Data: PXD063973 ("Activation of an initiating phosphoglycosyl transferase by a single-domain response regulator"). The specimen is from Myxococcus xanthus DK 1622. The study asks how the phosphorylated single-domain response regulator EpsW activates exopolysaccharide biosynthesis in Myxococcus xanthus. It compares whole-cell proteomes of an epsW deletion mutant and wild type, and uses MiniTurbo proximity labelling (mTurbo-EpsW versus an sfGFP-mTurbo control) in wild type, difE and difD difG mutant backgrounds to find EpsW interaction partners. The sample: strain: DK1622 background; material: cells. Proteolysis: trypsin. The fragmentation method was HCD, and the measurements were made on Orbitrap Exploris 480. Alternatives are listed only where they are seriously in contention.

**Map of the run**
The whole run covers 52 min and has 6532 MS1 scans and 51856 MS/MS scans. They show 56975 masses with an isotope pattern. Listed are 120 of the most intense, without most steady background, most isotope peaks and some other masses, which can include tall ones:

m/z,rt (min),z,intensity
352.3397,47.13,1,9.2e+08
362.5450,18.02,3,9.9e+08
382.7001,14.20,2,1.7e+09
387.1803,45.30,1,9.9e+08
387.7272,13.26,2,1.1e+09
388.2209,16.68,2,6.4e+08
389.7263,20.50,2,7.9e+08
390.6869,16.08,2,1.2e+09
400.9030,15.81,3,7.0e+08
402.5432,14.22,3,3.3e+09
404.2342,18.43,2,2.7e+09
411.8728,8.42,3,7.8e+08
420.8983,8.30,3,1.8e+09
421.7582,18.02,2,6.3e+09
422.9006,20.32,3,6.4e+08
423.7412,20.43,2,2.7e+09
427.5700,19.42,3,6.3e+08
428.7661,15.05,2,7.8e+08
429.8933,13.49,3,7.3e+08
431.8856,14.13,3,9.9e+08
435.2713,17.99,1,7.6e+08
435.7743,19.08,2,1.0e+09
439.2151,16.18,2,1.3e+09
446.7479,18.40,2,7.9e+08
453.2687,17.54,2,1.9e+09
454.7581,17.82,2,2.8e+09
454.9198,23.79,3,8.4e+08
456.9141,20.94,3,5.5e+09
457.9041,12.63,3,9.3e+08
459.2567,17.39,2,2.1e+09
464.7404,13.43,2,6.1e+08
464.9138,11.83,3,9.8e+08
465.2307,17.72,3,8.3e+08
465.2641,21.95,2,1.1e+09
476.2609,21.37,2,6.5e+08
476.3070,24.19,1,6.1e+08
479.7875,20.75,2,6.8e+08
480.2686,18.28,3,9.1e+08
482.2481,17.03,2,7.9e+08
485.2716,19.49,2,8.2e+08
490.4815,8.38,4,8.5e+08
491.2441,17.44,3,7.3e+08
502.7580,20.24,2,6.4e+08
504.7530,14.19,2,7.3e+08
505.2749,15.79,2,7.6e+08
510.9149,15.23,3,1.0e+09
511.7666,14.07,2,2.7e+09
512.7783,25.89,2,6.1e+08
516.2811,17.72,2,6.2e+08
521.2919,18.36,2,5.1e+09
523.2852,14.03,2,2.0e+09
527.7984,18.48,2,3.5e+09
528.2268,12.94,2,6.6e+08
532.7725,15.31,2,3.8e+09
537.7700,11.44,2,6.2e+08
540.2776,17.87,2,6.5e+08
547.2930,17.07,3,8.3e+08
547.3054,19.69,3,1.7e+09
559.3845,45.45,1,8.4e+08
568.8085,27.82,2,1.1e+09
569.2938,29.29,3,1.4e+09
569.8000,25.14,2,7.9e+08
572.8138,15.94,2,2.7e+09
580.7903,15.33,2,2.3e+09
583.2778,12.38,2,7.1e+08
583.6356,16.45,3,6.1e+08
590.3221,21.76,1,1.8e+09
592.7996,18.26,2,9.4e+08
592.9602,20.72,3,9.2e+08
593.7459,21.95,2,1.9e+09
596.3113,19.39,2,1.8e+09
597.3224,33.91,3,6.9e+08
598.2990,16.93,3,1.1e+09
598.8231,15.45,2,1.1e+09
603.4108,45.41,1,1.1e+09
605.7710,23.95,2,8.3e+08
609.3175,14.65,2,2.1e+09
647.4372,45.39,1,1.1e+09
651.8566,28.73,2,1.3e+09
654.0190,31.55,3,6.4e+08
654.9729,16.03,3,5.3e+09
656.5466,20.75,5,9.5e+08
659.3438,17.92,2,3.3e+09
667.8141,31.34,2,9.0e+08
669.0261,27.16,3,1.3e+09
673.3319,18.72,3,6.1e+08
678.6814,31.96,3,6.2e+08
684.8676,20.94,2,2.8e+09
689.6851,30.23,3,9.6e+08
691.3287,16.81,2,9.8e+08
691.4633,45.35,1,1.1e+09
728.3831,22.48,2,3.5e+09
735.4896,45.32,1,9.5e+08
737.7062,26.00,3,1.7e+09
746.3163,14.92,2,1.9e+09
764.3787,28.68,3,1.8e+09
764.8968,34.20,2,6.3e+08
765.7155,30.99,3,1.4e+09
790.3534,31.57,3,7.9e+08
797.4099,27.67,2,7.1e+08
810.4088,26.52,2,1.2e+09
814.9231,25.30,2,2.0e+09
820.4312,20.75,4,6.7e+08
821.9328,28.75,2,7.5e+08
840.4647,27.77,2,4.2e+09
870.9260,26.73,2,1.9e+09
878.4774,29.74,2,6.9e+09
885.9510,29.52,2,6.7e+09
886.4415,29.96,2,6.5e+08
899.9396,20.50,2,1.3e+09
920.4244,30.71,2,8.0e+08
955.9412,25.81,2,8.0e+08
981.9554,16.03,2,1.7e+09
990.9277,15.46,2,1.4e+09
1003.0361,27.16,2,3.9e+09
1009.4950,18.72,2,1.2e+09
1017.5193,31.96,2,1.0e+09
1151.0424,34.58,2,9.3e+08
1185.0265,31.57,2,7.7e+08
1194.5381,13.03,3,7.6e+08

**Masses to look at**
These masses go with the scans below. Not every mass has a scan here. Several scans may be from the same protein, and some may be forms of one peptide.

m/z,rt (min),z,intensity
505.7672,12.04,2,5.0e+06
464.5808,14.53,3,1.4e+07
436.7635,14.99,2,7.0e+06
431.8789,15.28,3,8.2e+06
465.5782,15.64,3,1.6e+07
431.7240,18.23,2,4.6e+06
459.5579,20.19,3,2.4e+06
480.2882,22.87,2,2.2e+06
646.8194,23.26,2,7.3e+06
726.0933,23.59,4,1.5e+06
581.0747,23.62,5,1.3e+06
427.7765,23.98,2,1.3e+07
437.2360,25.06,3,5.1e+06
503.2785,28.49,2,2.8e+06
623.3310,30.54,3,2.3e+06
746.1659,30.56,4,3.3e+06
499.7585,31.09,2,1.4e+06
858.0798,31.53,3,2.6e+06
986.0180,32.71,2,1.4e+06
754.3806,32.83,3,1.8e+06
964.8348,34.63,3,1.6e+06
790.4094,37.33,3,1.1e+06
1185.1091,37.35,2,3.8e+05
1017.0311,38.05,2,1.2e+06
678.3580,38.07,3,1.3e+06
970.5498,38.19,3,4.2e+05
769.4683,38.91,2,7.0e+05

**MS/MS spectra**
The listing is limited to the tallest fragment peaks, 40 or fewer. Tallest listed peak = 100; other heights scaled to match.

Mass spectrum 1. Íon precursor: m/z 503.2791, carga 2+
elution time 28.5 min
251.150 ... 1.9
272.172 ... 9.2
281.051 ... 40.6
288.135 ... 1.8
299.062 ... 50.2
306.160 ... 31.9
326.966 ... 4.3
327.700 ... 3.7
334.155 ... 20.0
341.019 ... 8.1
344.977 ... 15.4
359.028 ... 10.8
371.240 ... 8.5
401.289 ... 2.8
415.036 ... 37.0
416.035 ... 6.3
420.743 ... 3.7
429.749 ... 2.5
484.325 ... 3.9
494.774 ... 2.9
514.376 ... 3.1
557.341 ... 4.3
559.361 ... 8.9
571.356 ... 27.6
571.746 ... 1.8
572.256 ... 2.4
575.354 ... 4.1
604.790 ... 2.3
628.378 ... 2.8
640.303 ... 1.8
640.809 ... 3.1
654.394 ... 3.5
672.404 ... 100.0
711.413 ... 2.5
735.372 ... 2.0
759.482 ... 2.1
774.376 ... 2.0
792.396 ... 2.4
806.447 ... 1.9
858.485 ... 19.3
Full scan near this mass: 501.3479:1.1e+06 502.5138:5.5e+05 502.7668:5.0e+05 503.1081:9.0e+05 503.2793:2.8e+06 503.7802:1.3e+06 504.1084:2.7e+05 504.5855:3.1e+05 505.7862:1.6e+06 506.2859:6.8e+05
Fragment ions: 672.40 y6; 306.16 a2; 571.36 y5; 334.16 b2; 858.49 y7; 272.17 y2; 371.24 y3; 484.33 y4; 420.74 y7-H2O^2; 327.70 y6-H2O^2; 654.39 y6-H2O; 429.75 y7^2; 288.14 internal-WT
Ranking: {"FWTSLVRP": "confident, 99%"}

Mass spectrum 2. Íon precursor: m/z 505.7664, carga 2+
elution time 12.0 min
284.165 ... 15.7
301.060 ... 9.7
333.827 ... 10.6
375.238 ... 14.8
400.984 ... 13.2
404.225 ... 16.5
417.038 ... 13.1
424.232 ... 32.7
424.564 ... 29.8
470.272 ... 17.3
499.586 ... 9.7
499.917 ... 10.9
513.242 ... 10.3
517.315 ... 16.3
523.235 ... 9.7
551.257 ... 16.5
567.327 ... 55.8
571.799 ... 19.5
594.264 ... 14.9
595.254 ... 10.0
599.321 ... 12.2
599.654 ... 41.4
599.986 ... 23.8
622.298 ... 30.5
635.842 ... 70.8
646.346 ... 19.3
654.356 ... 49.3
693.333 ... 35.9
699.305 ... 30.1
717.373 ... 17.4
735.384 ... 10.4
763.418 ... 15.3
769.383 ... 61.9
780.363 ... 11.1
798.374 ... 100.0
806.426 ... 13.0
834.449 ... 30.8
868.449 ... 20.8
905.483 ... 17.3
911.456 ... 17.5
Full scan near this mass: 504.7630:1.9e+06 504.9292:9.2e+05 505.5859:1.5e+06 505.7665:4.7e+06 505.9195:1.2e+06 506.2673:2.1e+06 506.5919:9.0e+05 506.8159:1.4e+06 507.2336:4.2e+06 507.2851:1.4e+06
Fragment ions: 798.37 y9; 834.45 b9; 699.31 y8; 911.46 y10; 905.48 b10; 763.42 b8; 780.36 y9-H2O; 513.24 y6
Ranking: {"VLVGEHGAAAS": "possible, 50%", "VIVGEHGAAAS": "possible, 50%"}
The I/L forms fit the peaks equally well.

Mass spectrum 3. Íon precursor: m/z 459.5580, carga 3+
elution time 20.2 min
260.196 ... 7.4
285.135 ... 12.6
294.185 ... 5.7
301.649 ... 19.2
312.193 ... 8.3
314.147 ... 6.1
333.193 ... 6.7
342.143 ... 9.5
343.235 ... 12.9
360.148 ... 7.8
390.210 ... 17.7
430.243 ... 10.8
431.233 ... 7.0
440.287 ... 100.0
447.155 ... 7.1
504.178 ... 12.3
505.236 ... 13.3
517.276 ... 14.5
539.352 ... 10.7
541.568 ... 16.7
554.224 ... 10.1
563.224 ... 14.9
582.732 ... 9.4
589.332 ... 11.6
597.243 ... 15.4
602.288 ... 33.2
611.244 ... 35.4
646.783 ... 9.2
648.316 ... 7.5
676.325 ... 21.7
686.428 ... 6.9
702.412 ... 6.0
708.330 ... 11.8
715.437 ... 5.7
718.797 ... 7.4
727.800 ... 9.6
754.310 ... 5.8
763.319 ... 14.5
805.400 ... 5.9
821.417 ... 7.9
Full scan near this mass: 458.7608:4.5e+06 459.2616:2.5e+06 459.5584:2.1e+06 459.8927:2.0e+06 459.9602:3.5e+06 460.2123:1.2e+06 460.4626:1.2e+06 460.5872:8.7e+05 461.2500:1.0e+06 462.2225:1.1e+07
Fragment ions: 602.29 y6; 301.65 y6^2; 390.21 y4; 563.22 b4; 505.24 y5; 285.14 b2
Ranking: {"FHYDIVPDSAGR": "probable, 90%"}

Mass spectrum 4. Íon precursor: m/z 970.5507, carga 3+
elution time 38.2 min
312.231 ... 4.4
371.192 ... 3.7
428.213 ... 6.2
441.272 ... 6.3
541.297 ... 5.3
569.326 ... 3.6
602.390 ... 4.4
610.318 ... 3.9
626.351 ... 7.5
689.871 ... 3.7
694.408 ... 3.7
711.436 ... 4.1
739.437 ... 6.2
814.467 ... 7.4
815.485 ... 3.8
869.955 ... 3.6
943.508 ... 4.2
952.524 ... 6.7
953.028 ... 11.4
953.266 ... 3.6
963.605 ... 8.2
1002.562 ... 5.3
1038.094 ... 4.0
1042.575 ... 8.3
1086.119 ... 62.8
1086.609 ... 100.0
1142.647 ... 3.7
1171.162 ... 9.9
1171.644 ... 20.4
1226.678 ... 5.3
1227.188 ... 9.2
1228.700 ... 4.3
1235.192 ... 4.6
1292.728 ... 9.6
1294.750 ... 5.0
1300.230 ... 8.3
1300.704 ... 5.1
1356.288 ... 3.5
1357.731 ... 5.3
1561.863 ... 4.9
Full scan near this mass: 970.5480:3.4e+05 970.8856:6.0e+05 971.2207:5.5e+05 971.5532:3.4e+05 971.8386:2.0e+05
Fragment ions: 1086.12 y22^2; 953.03 y19^2 isotope; 1171.16 y24^2; 1292.73 y12; 1227.19 y25-NH3^2 isotope; 1042.58 y10; 626.35 b6; 814.47 y8; 952.52 y19^2; 441.27 b4; 428.21 internal-LEQG; 739.44 b7; 1226.68 y25-NH3^2; 1235.19 y25^2; 312.23 b3; 602.39 y6; 943.51 y9; 711.44 a7; 1142.65 y23^2; 371.19 internal-LEQ; 569.33 b5
Ranking: {"VVLEQGLPAVGADVGLVHLVEPDGTLALK": "probable, 90%"}

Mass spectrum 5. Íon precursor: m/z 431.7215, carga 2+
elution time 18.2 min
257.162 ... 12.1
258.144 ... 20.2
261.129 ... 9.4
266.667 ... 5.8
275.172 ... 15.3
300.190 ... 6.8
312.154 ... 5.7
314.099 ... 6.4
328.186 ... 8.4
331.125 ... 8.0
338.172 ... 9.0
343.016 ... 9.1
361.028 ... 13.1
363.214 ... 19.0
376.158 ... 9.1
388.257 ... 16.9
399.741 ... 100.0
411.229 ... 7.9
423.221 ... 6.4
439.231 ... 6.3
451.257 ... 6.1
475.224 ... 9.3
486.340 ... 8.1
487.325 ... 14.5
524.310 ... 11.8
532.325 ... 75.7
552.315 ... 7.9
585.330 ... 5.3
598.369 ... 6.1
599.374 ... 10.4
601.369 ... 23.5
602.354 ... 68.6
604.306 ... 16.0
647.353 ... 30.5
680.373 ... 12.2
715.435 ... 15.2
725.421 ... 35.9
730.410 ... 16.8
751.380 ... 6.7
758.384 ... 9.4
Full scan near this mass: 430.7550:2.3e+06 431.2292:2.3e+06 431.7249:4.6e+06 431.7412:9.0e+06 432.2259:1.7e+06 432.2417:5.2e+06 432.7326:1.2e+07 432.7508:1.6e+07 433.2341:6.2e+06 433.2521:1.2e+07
Fragment ions: none
Ranking: no reliable match
Several fragments fit a peptide of similar m/z: M[+15.9949]IDVLQK (2+), giving 261.13 b2; 275.17 y2; 388.26 y3; 475.22 b4; 487.33 y4; 602.35 y5; 715.44 y6

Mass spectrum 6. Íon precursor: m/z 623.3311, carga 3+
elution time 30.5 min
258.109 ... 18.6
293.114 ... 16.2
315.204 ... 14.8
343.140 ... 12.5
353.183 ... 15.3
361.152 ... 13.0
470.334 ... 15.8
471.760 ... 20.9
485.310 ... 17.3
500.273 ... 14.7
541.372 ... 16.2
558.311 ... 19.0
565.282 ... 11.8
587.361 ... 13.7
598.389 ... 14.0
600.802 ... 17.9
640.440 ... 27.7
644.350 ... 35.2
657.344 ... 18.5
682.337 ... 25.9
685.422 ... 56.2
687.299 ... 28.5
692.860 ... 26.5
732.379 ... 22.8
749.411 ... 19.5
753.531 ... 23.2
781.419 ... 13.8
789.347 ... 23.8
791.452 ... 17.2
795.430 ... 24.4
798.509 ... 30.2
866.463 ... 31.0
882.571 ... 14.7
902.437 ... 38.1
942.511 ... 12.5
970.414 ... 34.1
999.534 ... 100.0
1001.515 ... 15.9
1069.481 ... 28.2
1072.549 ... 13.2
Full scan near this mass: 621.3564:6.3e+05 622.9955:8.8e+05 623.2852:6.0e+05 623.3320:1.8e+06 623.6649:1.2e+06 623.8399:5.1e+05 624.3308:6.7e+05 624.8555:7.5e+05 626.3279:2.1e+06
Fragment ions: 644.35 y6; 692.86 y13^2; 749.41 y14^2; 258.11 b2; 657.34 y12^2; 600.80 y11^2; 353.18 b3-H2O; 781.42 y7; 565.28 y10^2
Ranking: {"EQILALANSFHPAMVAR": "confident, 99%"}
Apparently also in the isolation window: FTGRPDDLVALTEAYAK (3+), giving 682.34 y6; 795.43 y7; 866.46 y8; 902.44 b8; 1072.55 b10

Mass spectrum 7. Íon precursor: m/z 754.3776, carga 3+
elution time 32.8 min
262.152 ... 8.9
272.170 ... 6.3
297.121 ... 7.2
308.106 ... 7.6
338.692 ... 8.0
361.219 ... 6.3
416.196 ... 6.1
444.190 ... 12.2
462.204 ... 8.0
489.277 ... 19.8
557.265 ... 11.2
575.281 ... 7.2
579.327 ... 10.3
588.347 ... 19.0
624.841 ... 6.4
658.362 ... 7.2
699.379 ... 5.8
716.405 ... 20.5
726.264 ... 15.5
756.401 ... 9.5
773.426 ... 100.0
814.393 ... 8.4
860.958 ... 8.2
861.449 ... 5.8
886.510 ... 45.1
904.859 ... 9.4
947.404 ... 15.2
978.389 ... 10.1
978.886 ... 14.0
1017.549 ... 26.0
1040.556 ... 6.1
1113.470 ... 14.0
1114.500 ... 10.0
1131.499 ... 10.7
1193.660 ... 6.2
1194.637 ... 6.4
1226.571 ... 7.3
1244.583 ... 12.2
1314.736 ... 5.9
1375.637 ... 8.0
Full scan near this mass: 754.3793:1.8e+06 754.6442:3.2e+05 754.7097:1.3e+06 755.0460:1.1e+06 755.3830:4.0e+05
Fragment ions: 773.43 y7; 886.51 y8; 1017.55 y9; 716.41 y6; 489.28 y4; 588.35 y5; 947.40 b10; 1113.47 b12-H2O; 1244.58 b13; 444.19 b5-H2O; 557.27 b6-H2O; 1131.50 b12; 756.40 y7-NH3; 262.15 y2; 462.20 b5; 1375.64 b14; 1226.57 b13-H2O; 575.28 b6; 297.12 b4-H2O; 361.22 y3; 1314.74 y12; 699.38 y6-NH3
Ranking: {"EAGGFIGEADPSLMIGQVQVSR": "confident, 99%"}

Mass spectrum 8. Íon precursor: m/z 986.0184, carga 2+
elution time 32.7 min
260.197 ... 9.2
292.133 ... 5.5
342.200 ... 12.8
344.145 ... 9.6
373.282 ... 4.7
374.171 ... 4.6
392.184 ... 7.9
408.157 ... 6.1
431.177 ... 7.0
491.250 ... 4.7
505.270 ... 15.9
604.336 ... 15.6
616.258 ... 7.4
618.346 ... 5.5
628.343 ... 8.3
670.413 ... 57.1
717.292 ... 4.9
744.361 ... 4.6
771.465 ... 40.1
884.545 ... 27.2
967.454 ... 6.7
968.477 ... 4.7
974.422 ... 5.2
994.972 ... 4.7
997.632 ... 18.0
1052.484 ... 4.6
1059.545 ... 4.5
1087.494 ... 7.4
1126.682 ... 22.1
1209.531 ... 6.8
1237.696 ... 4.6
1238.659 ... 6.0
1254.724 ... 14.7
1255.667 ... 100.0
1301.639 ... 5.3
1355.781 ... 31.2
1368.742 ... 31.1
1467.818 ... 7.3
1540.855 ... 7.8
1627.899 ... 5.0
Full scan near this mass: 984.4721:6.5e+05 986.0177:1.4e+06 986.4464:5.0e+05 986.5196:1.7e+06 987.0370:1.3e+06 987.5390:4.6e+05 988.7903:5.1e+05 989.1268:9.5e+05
Fragment ions: 670.41 y6; 771.47 y7; 1355.78 y12; 884.55 y8; 1126.68 y10; 997.63 y9; 1254.72 y11; 344.15 b3; 260.20 y2; 1540.86 y14; 1087.49 b10; 616.26 b6; 431.18 b4; 1301.64 b12; 974.42 b9; 1627.90 y15; 373.28 y3; 1237.70 y11-NH3
Ranking: {"DVESGQTQELLTPEAILK": "confident, 99%"}

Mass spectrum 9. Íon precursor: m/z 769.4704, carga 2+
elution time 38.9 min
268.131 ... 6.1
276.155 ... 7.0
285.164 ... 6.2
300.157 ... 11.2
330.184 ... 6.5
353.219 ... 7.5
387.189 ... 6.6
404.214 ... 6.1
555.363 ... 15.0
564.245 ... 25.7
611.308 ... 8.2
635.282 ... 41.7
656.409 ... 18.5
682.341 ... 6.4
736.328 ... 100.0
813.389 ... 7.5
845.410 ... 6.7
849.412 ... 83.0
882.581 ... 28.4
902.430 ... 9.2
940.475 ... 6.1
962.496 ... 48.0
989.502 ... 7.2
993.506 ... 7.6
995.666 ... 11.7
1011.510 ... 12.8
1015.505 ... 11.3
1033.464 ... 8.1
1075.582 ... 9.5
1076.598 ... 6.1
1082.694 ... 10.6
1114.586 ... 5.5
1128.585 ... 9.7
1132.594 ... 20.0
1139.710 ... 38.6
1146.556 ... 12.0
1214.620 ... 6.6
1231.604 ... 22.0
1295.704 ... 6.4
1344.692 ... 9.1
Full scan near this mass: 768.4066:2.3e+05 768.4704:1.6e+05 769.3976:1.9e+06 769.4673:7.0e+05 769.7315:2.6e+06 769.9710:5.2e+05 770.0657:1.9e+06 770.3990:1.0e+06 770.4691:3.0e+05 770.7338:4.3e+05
Fragment ions: 1139.71 y11; 882.58 y8; 656.41 y6; 555.36 y5; 995.67 y9; 300.16 b3; 1082.69 y10
Ranking: {"ELGVGSLILTPLVAR": "confident, 99%"}

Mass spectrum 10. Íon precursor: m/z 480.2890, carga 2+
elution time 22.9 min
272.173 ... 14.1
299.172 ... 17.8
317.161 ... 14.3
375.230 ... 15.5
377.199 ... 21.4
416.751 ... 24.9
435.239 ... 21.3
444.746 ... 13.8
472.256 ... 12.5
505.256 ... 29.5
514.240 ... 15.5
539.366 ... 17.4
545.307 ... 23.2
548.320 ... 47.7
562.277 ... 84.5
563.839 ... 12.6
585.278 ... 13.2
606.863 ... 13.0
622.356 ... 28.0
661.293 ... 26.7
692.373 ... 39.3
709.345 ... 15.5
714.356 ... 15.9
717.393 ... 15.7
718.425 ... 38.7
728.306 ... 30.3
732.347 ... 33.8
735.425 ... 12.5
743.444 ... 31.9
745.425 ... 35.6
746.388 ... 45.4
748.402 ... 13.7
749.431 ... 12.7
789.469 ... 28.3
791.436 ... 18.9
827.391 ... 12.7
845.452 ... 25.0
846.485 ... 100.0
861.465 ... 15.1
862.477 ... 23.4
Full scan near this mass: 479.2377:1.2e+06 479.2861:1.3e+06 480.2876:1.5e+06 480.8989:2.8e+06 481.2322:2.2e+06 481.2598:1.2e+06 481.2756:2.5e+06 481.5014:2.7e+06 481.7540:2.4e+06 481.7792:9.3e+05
Fragment ions: 846.49 y8; 548.32 y4; 718.43 y6; 789.47 y7; 435.24 y3; 299.17 b4; 272.17 y2
Ranking: {"IGAGLIYPR": "confident, 99%"}
Apparently also in the isolation window: FASHAFAFGGAMAR (3+), giving 377.20 y3; 505.26 y5; 514.24 b5; 562.28 y6; 709.35 y7; 732.35 b7

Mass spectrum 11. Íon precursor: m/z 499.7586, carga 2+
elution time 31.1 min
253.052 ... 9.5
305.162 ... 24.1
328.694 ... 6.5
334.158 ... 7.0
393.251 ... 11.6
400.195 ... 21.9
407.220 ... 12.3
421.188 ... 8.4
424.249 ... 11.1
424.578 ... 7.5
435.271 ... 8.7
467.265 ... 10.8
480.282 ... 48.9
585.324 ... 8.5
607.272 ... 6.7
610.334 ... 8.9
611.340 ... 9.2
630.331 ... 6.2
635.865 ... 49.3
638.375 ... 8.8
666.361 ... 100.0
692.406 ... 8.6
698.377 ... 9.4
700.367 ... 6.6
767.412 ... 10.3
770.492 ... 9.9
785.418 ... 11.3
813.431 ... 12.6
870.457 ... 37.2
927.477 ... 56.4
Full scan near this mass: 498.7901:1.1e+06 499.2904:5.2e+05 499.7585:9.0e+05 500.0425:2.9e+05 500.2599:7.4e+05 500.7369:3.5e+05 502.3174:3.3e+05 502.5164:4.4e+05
Fragment ions: 666.36 y5; 927.48 y8; 480.28 y4; 870.46 y7; 813.43 y6; 407.22 y6^2; 393.25 y3; 421.19 internal-FWS; 334.16 internal-FW
Ranking: {"AGGFWSFVK": "confident, 99%"}

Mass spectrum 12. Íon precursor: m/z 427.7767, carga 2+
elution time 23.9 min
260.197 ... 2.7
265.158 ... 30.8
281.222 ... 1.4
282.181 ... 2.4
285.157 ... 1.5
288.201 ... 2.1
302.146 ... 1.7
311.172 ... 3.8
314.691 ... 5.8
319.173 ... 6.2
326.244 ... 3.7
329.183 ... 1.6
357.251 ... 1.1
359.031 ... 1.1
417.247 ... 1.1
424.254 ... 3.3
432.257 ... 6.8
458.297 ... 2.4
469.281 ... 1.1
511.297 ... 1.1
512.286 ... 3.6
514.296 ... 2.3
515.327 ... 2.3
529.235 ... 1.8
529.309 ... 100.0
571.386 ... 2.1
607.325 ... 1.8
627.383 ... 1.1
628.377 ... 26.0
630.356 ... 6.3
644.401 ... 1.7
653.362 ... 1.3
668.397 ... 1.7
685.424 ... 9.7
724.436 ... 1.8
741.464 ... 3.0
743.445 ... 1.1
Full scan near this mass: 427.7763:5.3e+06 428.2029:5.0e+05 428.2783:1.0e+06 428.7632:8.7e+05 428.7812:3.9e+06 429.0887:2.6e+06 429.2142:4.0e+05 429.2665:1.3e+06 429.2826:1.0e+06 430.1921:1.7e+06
Fragment ions: 529.31 y5; 265.16 y5^2; 628.38 y6; 432.26 y4; 319.17 y3; 314.69 y6^2; 326.24 b3; 512.29 y5-NH3; 741.46 y7; 724.44 y7-NH3; 302.15 y3-NH3; 511.30 y5-H2O
Ranking: {"LLVPLSGR": "confident, 99%"}

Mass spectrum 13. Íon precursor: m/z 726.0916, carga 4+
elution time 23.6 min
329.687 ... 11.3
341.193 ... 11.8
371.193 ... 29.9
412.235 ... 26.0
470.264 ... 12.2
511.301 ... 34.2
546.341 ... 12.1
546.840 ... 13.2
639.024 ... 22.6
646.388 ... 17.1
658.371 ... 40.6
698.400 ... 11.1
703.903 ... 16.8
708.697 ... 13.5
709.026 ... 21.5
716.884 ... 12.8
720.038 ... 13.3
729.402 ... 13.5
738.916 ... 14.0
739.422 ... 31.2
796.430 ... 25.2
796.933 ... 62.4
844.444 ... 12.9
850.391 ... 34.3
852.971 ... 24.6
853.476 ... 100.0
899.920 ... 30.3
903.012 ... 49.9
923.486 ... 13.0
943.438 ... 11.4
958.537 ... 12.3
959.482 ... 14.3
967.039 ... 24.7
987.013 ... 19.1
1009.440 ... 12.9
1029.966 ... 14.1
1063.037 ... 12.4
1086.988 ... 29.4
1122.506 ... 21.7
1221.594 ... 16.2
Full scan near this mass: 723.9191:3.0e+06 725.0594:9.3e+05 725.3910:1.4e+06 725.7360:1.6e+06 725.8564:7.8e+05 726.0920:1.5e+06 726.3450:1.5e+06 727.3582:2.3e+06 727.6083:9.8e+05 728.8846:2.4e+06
Fragment ions: 658.37 y6; 850.39 b15^2; 511.30 y5; 899.92 b16^2; 1086.99 b20^2; 412.24 y4; 1122.51 b10; 1221.59 b11; 729.40 y7; 1009.44 b9; 844.44 y8; 341.19 y3; 943.44 b17^2; 329.69 y6^2
Ranking: {"FREFGADADLVHPDEVSGDDAFVAHGK": "probable, 90%"}

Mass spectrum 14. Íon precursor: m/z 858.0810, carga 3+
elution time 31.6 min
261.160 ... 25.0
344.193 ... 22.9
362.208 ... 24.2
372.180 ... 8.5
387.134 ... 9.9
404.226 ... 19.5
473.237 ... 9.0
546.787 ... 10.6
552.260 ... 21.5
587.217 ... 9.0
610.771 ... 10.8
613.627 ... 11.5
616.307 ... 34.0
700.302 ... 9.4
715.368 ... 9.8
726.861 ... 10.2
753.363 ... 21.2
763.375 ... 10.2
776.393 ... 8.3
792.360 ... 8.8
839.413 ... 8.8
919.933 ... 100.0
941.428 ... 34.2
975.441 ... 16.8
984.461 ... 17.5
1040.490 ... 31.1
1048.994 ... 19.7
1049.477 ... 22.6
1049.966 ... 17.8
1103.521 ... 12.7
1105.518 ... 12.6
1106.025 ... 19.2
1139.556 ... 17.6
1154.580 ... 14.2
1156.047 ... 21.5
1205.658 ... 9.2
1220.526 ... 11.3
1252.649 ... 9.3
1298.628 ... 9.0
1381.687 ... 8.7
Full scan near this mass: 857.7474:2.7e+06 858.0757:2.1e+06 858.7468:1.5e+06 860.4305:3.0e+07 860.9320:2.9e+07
Fragment ions: 919.93 y17^2; 941.43 y9; 616.31 y6; 1040.49 y10; 261.16 b2; 362.21 b3; 1156.05 y21^2; 753.36 y7; 404.23 y4; 1106.03 y20^2 isotope; 1139.56 y11; 984.46 y18^2; 975.44 y18-H2O^2; 1105.52 y20^2; 726.86 y14^2; 387.13 internal-EPC[+57.0215]; 715.37 b6-H2O; 700.30 internal-PC[+57.0215]EAEL; 1252.65 y12; 587.22 internal-PC[+57.0215]EAE; 1381.69 y13; 372.18 internal-LEE
Ranking: {"IFTLEEPC[+57.0215]EAELVVGMHPDGATR isolated at M+1": "confident, 99%"}

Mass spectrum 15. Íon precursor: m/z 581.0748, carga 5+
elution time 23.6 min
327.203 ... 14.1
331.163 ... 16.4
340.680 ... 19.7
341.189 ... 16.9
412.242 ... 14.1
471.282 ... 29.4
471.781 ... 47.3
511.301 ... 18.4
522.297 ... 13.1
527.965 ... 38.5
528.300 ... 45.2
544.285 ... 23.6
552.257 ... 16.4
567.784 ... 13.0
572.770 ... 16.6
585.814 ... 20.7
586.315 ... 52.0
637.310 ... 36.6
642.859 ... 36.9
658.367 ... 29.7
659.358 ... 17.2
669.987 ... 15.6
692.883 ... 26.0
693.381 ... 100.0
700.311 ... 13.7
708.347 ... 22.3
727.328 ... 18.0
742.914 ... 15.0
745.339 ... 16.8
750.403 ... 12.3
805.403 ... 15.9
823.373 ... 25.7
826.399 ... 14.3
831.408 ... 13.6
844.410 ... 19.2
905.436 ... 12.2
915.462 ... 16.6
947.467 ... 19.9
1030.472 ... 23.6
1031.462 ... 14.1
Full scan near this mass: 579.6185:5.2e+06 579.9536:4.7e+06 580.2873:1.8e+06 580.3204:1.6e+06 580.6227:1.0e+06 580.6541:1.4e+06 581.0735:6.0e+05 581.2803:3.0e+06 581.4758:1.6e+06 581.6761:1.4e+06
Same neutral mass as scan 13, at another charge and at about the same time. Recurring here: scan 13's y3, y5 and y6.
Fragment ions: 637.31 b5; 658.37 y6; 823.37 b7; 708.35 b6; 511.30 y5; 341.19 y3; 552.26 y11^2; 669.99 y19^3
Ranking: {"FREFGADADLVHPDEVSGDDAFVAHGK": "probable, 90%"}

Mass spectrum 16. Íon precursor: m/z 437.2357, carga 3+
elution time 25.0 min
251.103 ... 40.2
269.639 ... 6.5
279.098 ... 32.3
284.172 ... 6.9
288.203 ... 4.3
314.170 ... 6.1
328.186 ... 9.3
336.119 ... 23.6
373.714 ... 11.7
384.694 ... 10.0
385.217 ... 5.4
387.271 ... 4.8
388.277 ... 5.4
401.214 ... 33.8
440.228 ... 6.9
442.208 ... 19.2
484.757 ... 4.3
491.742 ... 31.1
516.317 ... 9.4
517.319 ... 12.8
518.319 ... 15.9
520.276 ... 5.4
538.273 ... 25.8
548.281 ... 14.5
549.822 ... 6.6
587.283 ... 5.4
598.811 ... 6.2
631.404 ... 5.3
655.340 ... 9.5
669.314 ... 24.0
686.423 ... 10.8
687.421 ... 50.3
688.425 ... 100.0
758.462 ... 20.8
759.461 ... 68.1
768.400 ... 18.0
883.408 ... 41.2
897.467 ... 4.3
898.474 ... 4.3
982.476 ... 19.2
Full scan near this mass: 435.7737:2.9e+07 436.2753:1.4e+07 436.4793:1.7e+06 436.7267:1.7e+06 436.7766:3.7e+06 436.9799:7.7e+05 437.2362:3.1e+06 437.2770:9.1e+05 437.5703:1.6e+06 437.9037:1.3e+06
Fragment ions: 883.41 y7; 401.21 y3; 491.74 y8^2; 538.27 y4; 669.31 y5; 982.48 y8; 442.21 y7^2; 548.28 y9^2; 384.69 y6^2; 328.19 internal-IVD; 269.64 y4^2; 598.81 y10^2; 314.17 internal-VDV
Ranking: {"LTIVDVMHPER": "confident, 99%"}

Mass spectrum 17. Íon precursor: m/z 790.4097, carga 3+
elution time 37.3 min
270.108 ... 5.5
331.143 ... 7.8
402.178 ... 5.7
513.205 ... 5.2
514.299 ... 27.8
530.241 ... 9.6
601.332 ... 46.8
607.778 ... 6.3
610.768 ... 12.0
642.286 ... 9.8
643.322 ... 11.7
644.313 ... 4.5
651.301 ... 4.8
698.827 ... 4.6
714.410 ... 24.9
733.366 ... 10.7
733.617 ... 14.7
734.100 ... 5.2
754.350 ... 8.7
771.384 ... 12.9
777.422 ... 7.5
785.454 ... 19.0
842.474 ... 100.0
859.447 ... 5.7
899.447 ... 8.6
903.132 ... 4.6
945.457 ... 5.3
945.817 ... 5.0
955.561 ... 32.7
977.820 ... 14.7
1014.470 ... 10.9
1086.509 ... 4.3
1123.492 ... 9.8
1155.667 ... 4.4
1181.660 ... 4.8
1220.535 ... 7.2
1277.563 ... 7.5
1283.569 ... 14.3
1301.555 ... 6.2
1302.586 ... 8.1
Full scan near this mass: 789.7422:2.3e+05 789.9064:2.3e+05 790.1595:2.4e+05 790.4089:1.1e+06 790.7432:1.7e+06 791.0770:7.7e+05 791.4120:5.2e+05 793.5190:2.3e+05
Fragment ions: 842.47 y8; 601.33 y5; 955.56 y9; 514.30 y4; 714.41 y6; 785.45 y7; 1283.57 b13-H2O; 771.38 b7; 643.32 b6; 1014.47 b10; 530.24 b5; 754.35 b7-NH3; 899.45 b9; 331.14 b3; 402.18 b4; 513.21 b5-NH3; 1155.67 y11
Ranking: {"MAQAQLQGADAESLLGALSPLER": "confident, 99%"}

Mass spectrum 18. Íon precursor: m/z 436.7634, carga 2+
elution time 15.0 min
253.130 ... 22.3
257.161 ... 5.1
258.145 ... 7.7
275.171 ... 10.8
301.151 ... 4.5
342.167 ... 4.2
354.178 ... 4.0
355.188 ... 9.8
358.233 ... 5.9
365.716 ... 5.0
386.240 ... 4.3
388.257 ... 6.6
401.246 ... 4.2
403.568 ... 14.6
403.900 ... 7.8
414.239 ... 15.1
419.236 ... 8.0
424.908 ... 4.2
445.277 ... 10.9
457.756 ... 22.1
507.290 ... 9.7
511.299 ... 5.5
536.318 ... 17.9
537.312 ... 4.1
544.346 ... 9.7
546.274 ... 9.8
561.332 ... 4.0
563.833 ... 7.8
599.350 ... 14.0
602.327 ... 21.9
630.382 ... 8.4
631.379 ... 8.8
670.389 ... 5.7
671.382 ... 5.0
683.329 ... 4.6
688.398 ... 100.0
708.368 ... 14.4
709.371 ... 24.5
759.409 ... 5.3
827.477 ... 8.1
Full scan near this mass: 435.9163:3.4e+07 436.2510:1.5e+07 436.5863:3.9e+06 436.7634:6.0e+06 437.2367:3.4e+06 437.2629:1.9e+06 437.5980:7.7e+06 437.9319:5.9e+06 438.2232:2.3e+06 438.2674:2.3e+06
Fragment ions: 688.40 y7; 445.28 y4; 275.17 y2; 544.35 y5; 631.38 y6; 258.15 y2-NH3; 388.26 y3; 670.39 y7-H2O; 257.16 y2-H2O; 301.15 internal-GSVG; 401.25 y8^2
Ranking: {"ALGSVGIQK": "confident, 99%"}

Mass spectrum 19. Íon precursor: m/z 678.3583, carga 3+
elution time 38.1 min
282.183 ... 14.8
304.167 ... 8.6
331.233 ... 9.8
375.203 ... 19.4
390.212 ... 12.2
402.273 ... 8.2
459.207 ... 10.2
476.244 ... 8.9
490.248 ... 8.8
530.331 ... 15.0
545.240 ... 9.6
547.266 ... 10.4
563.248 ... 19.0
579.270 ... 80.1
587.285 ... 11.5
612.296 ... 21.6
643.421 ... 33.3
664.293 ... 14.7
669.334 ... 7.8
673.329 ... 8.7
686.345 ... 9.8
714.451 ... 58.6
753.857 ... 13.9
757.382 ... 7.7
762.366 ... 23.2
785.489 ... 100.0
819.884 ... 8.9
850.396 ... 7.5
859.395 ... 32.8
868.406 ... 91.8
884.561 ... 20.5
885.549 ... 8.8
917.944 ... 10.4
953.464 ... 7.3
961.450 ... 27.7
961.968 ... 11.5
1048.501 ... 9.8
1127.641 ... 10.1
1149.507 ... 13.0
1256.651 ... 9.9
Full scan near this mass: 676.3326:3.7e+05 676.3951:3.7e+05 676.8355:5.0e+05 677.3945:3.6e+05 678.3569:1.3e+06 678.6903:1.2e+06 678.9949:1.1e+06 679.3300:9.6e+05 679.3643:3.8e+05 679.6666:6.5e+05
Fragment ions: 785.49 y8; 714.45 y7; 643.42 y6; 884.56 y9; 563.25 b6; 530.33 y5; 664.29 b7; 1149.51 b11; 459.21 internal-TLED; 1127.64 y11; 331.23 y3; 545.24 b6-H2O; 402.27 y4
Ranking: {"GDFSGVTLEDQVAALQALAK": "confident, 99%"}

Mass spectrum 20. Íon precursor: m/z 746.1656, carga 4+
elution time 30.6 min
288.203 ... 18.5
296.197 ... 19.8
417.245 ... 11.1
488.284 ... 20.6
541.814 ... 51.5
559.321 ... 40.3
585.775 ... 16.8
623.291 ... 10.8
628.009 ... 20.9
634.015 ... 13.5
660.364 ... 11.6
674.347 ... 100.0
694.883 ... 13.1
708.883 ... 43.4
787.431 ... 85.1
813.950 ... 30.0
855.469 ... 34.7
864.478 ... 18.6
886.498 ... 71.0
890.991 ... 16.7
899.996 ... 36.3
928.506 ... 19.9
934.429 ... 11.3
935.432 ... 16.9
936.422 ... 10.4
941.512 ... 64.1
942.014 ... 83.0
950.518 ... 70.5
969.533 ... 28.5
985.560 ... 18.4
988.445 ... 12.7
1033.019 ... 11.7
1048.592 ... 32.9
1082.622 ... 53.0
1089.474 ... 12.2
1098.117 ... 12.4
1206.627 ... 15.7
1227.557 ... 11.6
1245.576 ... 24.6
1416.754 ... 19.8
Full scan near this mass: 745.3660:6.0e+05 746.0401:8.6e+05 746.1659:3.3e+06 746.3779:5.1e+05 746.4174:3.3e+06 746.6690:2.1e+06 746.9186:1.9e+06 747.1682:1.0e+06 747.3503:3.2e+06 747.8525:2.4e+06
Fragment ions: 674.35 y6; 787.43 y7; 942.01 b19-NH3^2; 886.50 y8; 950.52 b19^2; 941.51 b19-H2O^2; 1082.62 y10; 541.81 y10^2; 708.88 b14^2; 559.32 y5; 900.00 b18^2; 855.47 b17-H2O^2; 813.95 b16^2; 488.28 y4; 1416.75 b14; 296.20 internal-PVV; 864.48 b17^2; 288.20 y2; 985.56 y9; 890.99 b18-H2O^2; 1206.63 b12; 634.02 b19^3; 1098.12 b22^2; 417.25 y3
Ranking: {"GLAVTRPDGTTHPIPITATPVVLDAAEIR": "confident, 99%"}

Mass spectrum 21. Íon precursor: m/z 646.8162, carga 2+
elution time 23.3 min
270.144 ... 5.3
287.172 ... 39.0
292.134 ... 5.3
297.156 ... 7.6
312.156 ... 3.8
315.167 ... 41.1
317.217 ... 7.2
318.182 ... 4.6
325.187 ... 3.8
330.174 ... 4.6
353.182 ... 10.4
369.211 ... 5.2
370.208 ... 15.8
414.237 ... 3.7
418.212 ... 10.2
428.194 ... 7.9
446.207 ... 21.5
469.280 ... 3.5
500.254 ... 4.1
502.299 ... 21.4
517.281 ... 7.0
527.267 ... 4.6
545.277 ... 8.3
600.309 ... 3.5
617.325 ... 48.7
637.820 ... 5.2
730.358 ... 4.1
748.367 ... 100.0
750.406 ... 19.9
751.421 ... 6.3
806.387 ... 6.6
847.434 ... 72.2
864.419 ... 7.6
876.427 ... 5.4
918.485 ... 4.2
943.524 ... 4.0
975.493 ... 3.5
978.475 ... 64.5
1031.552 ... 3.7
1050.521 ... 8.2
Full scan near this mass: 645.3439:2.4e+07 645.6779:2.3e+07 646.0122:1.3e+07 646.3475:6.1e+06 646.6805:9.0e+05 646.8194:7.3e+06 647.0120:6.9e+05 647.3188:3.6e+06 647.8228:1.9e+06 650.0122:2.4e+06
Fragment ions: 748.37 y7; 847.43 y8; 978.48 y9; 617.33 y6; 315.17 b4; 287.17 a4; 446.21 b5; 502.30 y5; 418.21 a5; 545.28 b6; 428.19 b5-H2O; 297.16 b4-H2O; 317.22 y3; 517.28 a6; 637.82 parent-H2O^2; 527.27 b6-H2O
Ranking: {"SGGLMVMN[+0.9840]GQGLK": "probable, 90%"}

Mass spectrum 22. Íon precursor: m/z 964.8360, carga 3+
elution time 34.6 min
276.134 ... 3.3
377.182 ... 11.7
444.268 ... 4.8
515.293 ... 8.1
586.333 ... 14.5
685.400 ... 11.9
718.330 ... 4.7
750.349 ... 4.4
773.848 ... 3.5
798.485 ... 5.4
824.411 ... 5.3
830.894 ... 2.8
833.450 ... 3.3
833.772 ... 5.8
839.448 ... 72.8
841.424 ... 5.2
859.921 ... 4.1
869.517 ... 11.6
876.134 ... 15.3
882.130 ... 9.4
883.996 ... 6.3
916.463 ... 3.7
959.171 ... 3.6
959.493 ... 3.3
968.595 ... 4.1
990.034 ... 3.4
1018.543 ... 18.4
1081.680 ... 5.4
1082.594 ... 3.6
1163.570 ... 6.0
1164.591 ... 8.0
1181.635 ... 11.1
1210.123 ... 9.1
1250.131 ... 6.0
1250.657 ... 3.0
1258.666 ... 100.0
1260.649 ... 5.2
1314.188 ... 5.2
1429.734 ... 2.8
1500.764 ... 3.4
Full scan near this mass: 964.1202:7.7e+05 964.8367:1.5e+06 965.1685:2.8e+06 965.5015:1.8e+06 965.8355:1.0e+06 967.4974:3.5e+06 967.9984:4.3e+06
Fragment ions: 1258.67 y25^2; 839.45 y25^3; 1018.54 y20^2; 586.33 y6; 685.40 y7; 377.18 b3; 869.52 y9; 1181.64 y23^2; 882.13 y26^3; 1210.12 y24^2; 515.29 y5; 884.00 y17^2; 1250.13 y25-NH3^2; 798.49 y8; 1081.68 y11; 1314.19 y26-NH3^2; 968.60 y10; 959.17 parent-NH3^3; 990.03 y19^2; 276.13 internal-FQ
Ranking: {"TFQPGPTQGPDGERVEDLVALVAATPAR": "probable, 90%"}

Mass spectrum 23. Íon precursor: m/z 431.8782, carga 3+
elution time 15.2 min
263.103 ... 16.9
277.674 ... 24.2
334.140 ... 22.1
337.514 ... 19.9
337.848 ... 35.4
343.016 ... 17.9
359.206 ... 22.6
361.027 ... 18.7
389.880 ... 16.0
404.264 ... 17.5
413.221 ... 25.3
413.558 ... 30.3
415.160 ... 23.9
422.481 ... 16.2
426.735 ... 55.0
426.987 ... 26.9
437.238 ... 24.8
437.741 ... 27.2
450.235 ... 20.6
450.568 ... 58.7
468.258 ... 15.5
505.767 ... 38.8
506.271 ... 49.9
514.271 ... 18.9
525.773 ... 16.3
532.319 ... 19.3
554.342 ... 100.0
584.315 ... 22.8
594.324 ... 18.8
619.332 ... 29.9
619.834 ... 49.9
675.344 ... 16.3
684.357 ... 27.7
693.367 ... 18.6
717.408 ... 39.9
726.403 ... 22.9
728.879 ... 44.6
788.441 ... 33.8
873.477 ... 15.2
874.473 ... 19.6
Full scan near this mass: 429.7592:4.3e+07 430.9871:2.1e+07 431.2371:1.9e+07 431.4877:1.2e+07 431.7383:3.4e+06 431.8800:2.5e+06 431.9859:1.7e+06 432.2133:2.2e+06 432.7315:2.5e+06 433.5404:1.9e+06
Fragment ions: 554.34 y5; 717.41 y6; 788.44 y7; 277.67 y5^2; 359.21 y6^2; 334.14 internal-DFA; 525.77 y9^2; 468.26 y8^2
Ranking: {"GGEDFAYPRPGK": "probable, 90%"}

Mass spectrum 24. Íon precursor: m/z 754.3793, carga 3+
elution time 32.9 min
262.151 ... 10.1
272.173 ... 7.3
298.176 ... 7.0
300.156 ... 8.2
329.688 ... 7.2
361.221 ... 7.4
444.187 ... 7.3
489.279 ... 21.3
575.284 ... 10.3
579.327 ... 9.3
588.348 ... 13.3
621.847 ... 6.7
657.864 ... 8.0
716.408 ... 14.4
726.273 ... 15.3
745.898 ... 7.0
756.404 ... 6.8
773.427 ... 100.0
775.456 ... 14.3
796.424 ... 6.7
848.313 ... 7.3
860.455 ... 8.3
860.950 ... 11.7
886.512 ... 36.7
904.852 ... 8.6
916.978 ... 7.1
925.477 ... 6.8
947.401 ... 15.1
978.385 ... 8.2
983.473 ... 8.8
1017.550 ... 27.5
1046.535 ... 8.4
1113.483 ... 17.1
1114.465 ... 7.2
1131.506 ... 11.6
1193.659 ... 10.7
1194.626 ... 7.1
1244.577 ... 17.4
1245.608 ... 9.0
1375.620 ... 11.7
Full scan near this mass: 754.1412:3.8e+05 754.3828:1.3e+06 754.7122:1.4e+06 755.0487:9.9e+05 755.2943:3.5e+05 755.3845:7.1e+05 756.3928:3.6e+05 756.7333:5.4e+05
The same precursor as scan 7 and at about the same time. Shared peaks include scan 7's y2, y3, y4, y5, y6, y7, y8 and y9.
Fragment ions: 773.43 y7; 886.51 y8; 1017.55 y9; 489.28 y4; 1244.58 b13; 1113.48 b12-H2O; 716.41 y6; 588.35 y5; 1375.62 b14; 1131.51 b12; 575.28 b6; 262.15 y2; 300.16 internal-IGE; 657.86 y12^2; 361.22 y3; 444.19 b5-H2O; 298.18 internal-PSL; 756.40 y7-NH3
Ranking: {"EAGGFIGEADPSLMIGQVQVSR": "confident, 99%"}

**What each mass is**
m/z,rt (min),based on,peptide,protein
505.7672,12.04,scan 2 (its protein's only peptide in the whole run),VLVGEHGAAAS (I or L uncertain),Methyltransferase domain-containing protein (Q1D8K4) (rests on one peptide)
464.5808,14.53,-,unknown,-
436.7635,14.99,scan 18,ALGSVGIQK,3-hydroxy-3-methylglutaryl coenzyme A reductase (Q1D2E8)
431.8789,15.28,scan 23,GGEDFAYPRPGK,"Peptidase, S9B (Dipeptidyl peptidase IV) subfamily (Q1CZK0)"
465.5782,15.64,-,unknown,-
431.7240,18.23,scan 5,unknown,-
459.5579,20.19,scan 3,FHYDIVPDSAGR,DnaK family protein (Q1CY00)
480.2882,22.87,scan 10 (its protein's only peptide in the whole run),IGAGLIYPR,Bacterial lipid A biosynthesis acyltransferase (Q1CWF1) (rests on one peptide)
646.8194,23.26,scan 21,SGGLMVMN[+0.9840]GQGLK,"Peptidase, S9B (Dipeptidyl peptidase IV) subfamily (Q1CZK0)"
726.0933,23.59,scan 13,FREFGADADLVHPDEVSGDDAFVAHGK,Carboxylate--amine ligase (Q1D874)
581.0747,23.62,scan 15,FREFGADADLVHPDEVSGDDAFVAHGK,Carboxylate--amine ligase (Q1D874)
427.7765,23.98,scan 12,LLVPLSGR,"Peptidase, S9B (Dipeptidyl peptidase IV) subfamily (Q1CZK0)"
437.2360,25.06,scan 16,LTIVDVMHPER,"Peptidase, S9B (Dipeptidyl peptidase IV) subfamily (Q1CZK0)"
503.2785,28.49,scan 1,FWTSLVRP,"Peptidase, S9B (Dipeptidyl peptidase IV) subfamily (Q1CZK0)"
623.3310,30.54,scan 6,EQILALANSFHPAMVAR,3-hydroxy-3-methylglutaryl coenzyme A reductase (Q1D2E8)
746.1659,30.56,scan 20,GLAVTRPDGTTHPIPITATPVVLDAAEIR,Carboxylate--amine ligase (Q1D874)
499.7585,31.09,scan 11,AGGFWSFVK,DnaK family protein (Q1CY00)
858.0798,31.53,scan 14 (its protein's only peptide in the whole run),IFTLEEPC[+57.0215]EAELVVGMHPDGATR isolated at M+1,Methyltransferase domain-containing protein (Q1D8K4) (rests on one peptide)
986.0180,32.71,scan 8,DVESGQTQELLTPEAILK,"Peptidase, S9B (Dipeptidyl peptidase IV) subfamily (Q1CZK0)"
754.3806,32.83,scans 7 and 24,EAGGFIGEADPSLMIGQVQVSR,3-hydroxy-3-methylglutaryl coenzyme A reductase (Q1D2E8)
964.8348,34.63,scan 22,TFQPGPTQGPDGERVEDLVALVAATPAR,Carboxylate--amine ligase (Q1D874)
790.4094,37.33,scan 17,MAQAQLQGADAESLLGALSPLER,Carboxylate--amine ligase (Q1D874)
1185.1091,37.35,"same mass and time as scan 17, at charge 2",MAQAQLQGADAESLLGALSPLER,Carboxylate--amine ligase (Q1D874)
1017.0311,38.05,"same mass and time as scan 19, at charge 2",GDFSGVTLEDQVAALQALAK,"Peptidase, S9B (Dipeptidyl peptidase IV) subfamily (Q1CZK0)"
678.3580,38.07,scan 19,GDFSGVTLEDQVAALQALAK,"Peptidase, S9B (Dipeptidyl peptidase IV) subfamily (Q1CZK0)"
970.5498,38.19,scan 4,VVLEQGLPAVGADVGLVHLVEPDGTLALK,histidine kinase (Q1CVR8)
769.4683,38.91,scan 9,ELGVGSLILTPLVAR,histidine kinase (Q1CVR8)

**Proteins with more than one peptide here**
- Scans 1, 8, 12, 16, 19, 21 and 23: 7 peptides of Peptidase, S9B (Dipeptidyl peptidase IV) subfamily (MXAN_6038, Q1CZK0). These scans cover residues 81-98, 134-141, 243-265, 442-454, 495-502 and 567-586 of its 734 residues.
- Scans 2 and 14: 2 peptides of Methyltransferase domain-containing protein (MXAN_2802, Q1D8K4). These scans cover residues 76-98 and 156-166 of its 166 residues.
- Scans 3 and 11: 2 peptides of DnaK family protein (MXAN_6605, Q1CY00). These scans cover residues 690-701 and 1132-1140 of its 1146 residues.
- Scans 4 and 9: 2 peptides of histidine kinase (MXAN_7398, Q1CVR8). These scans cover residues 224-252 and 522-536 of its 999 residues.
- Scans 6, 7, 18 and 24: 3 peptides of 3-hydroxy-3-methylglutaryl coenzyme A reductase (MXAN_5020, Q1D2E8). These scans cover residues 101-122, 138-154 and 375-383 of its 442 residues.
- Scans 13, 15, 17, 20 and 22: 4 peptides of Carboxylate--amine ligase (MXAN_2939, Q1D874). These scans cover residues 27-55, 71-93, 213-239 and 324-351 of its 490 residues.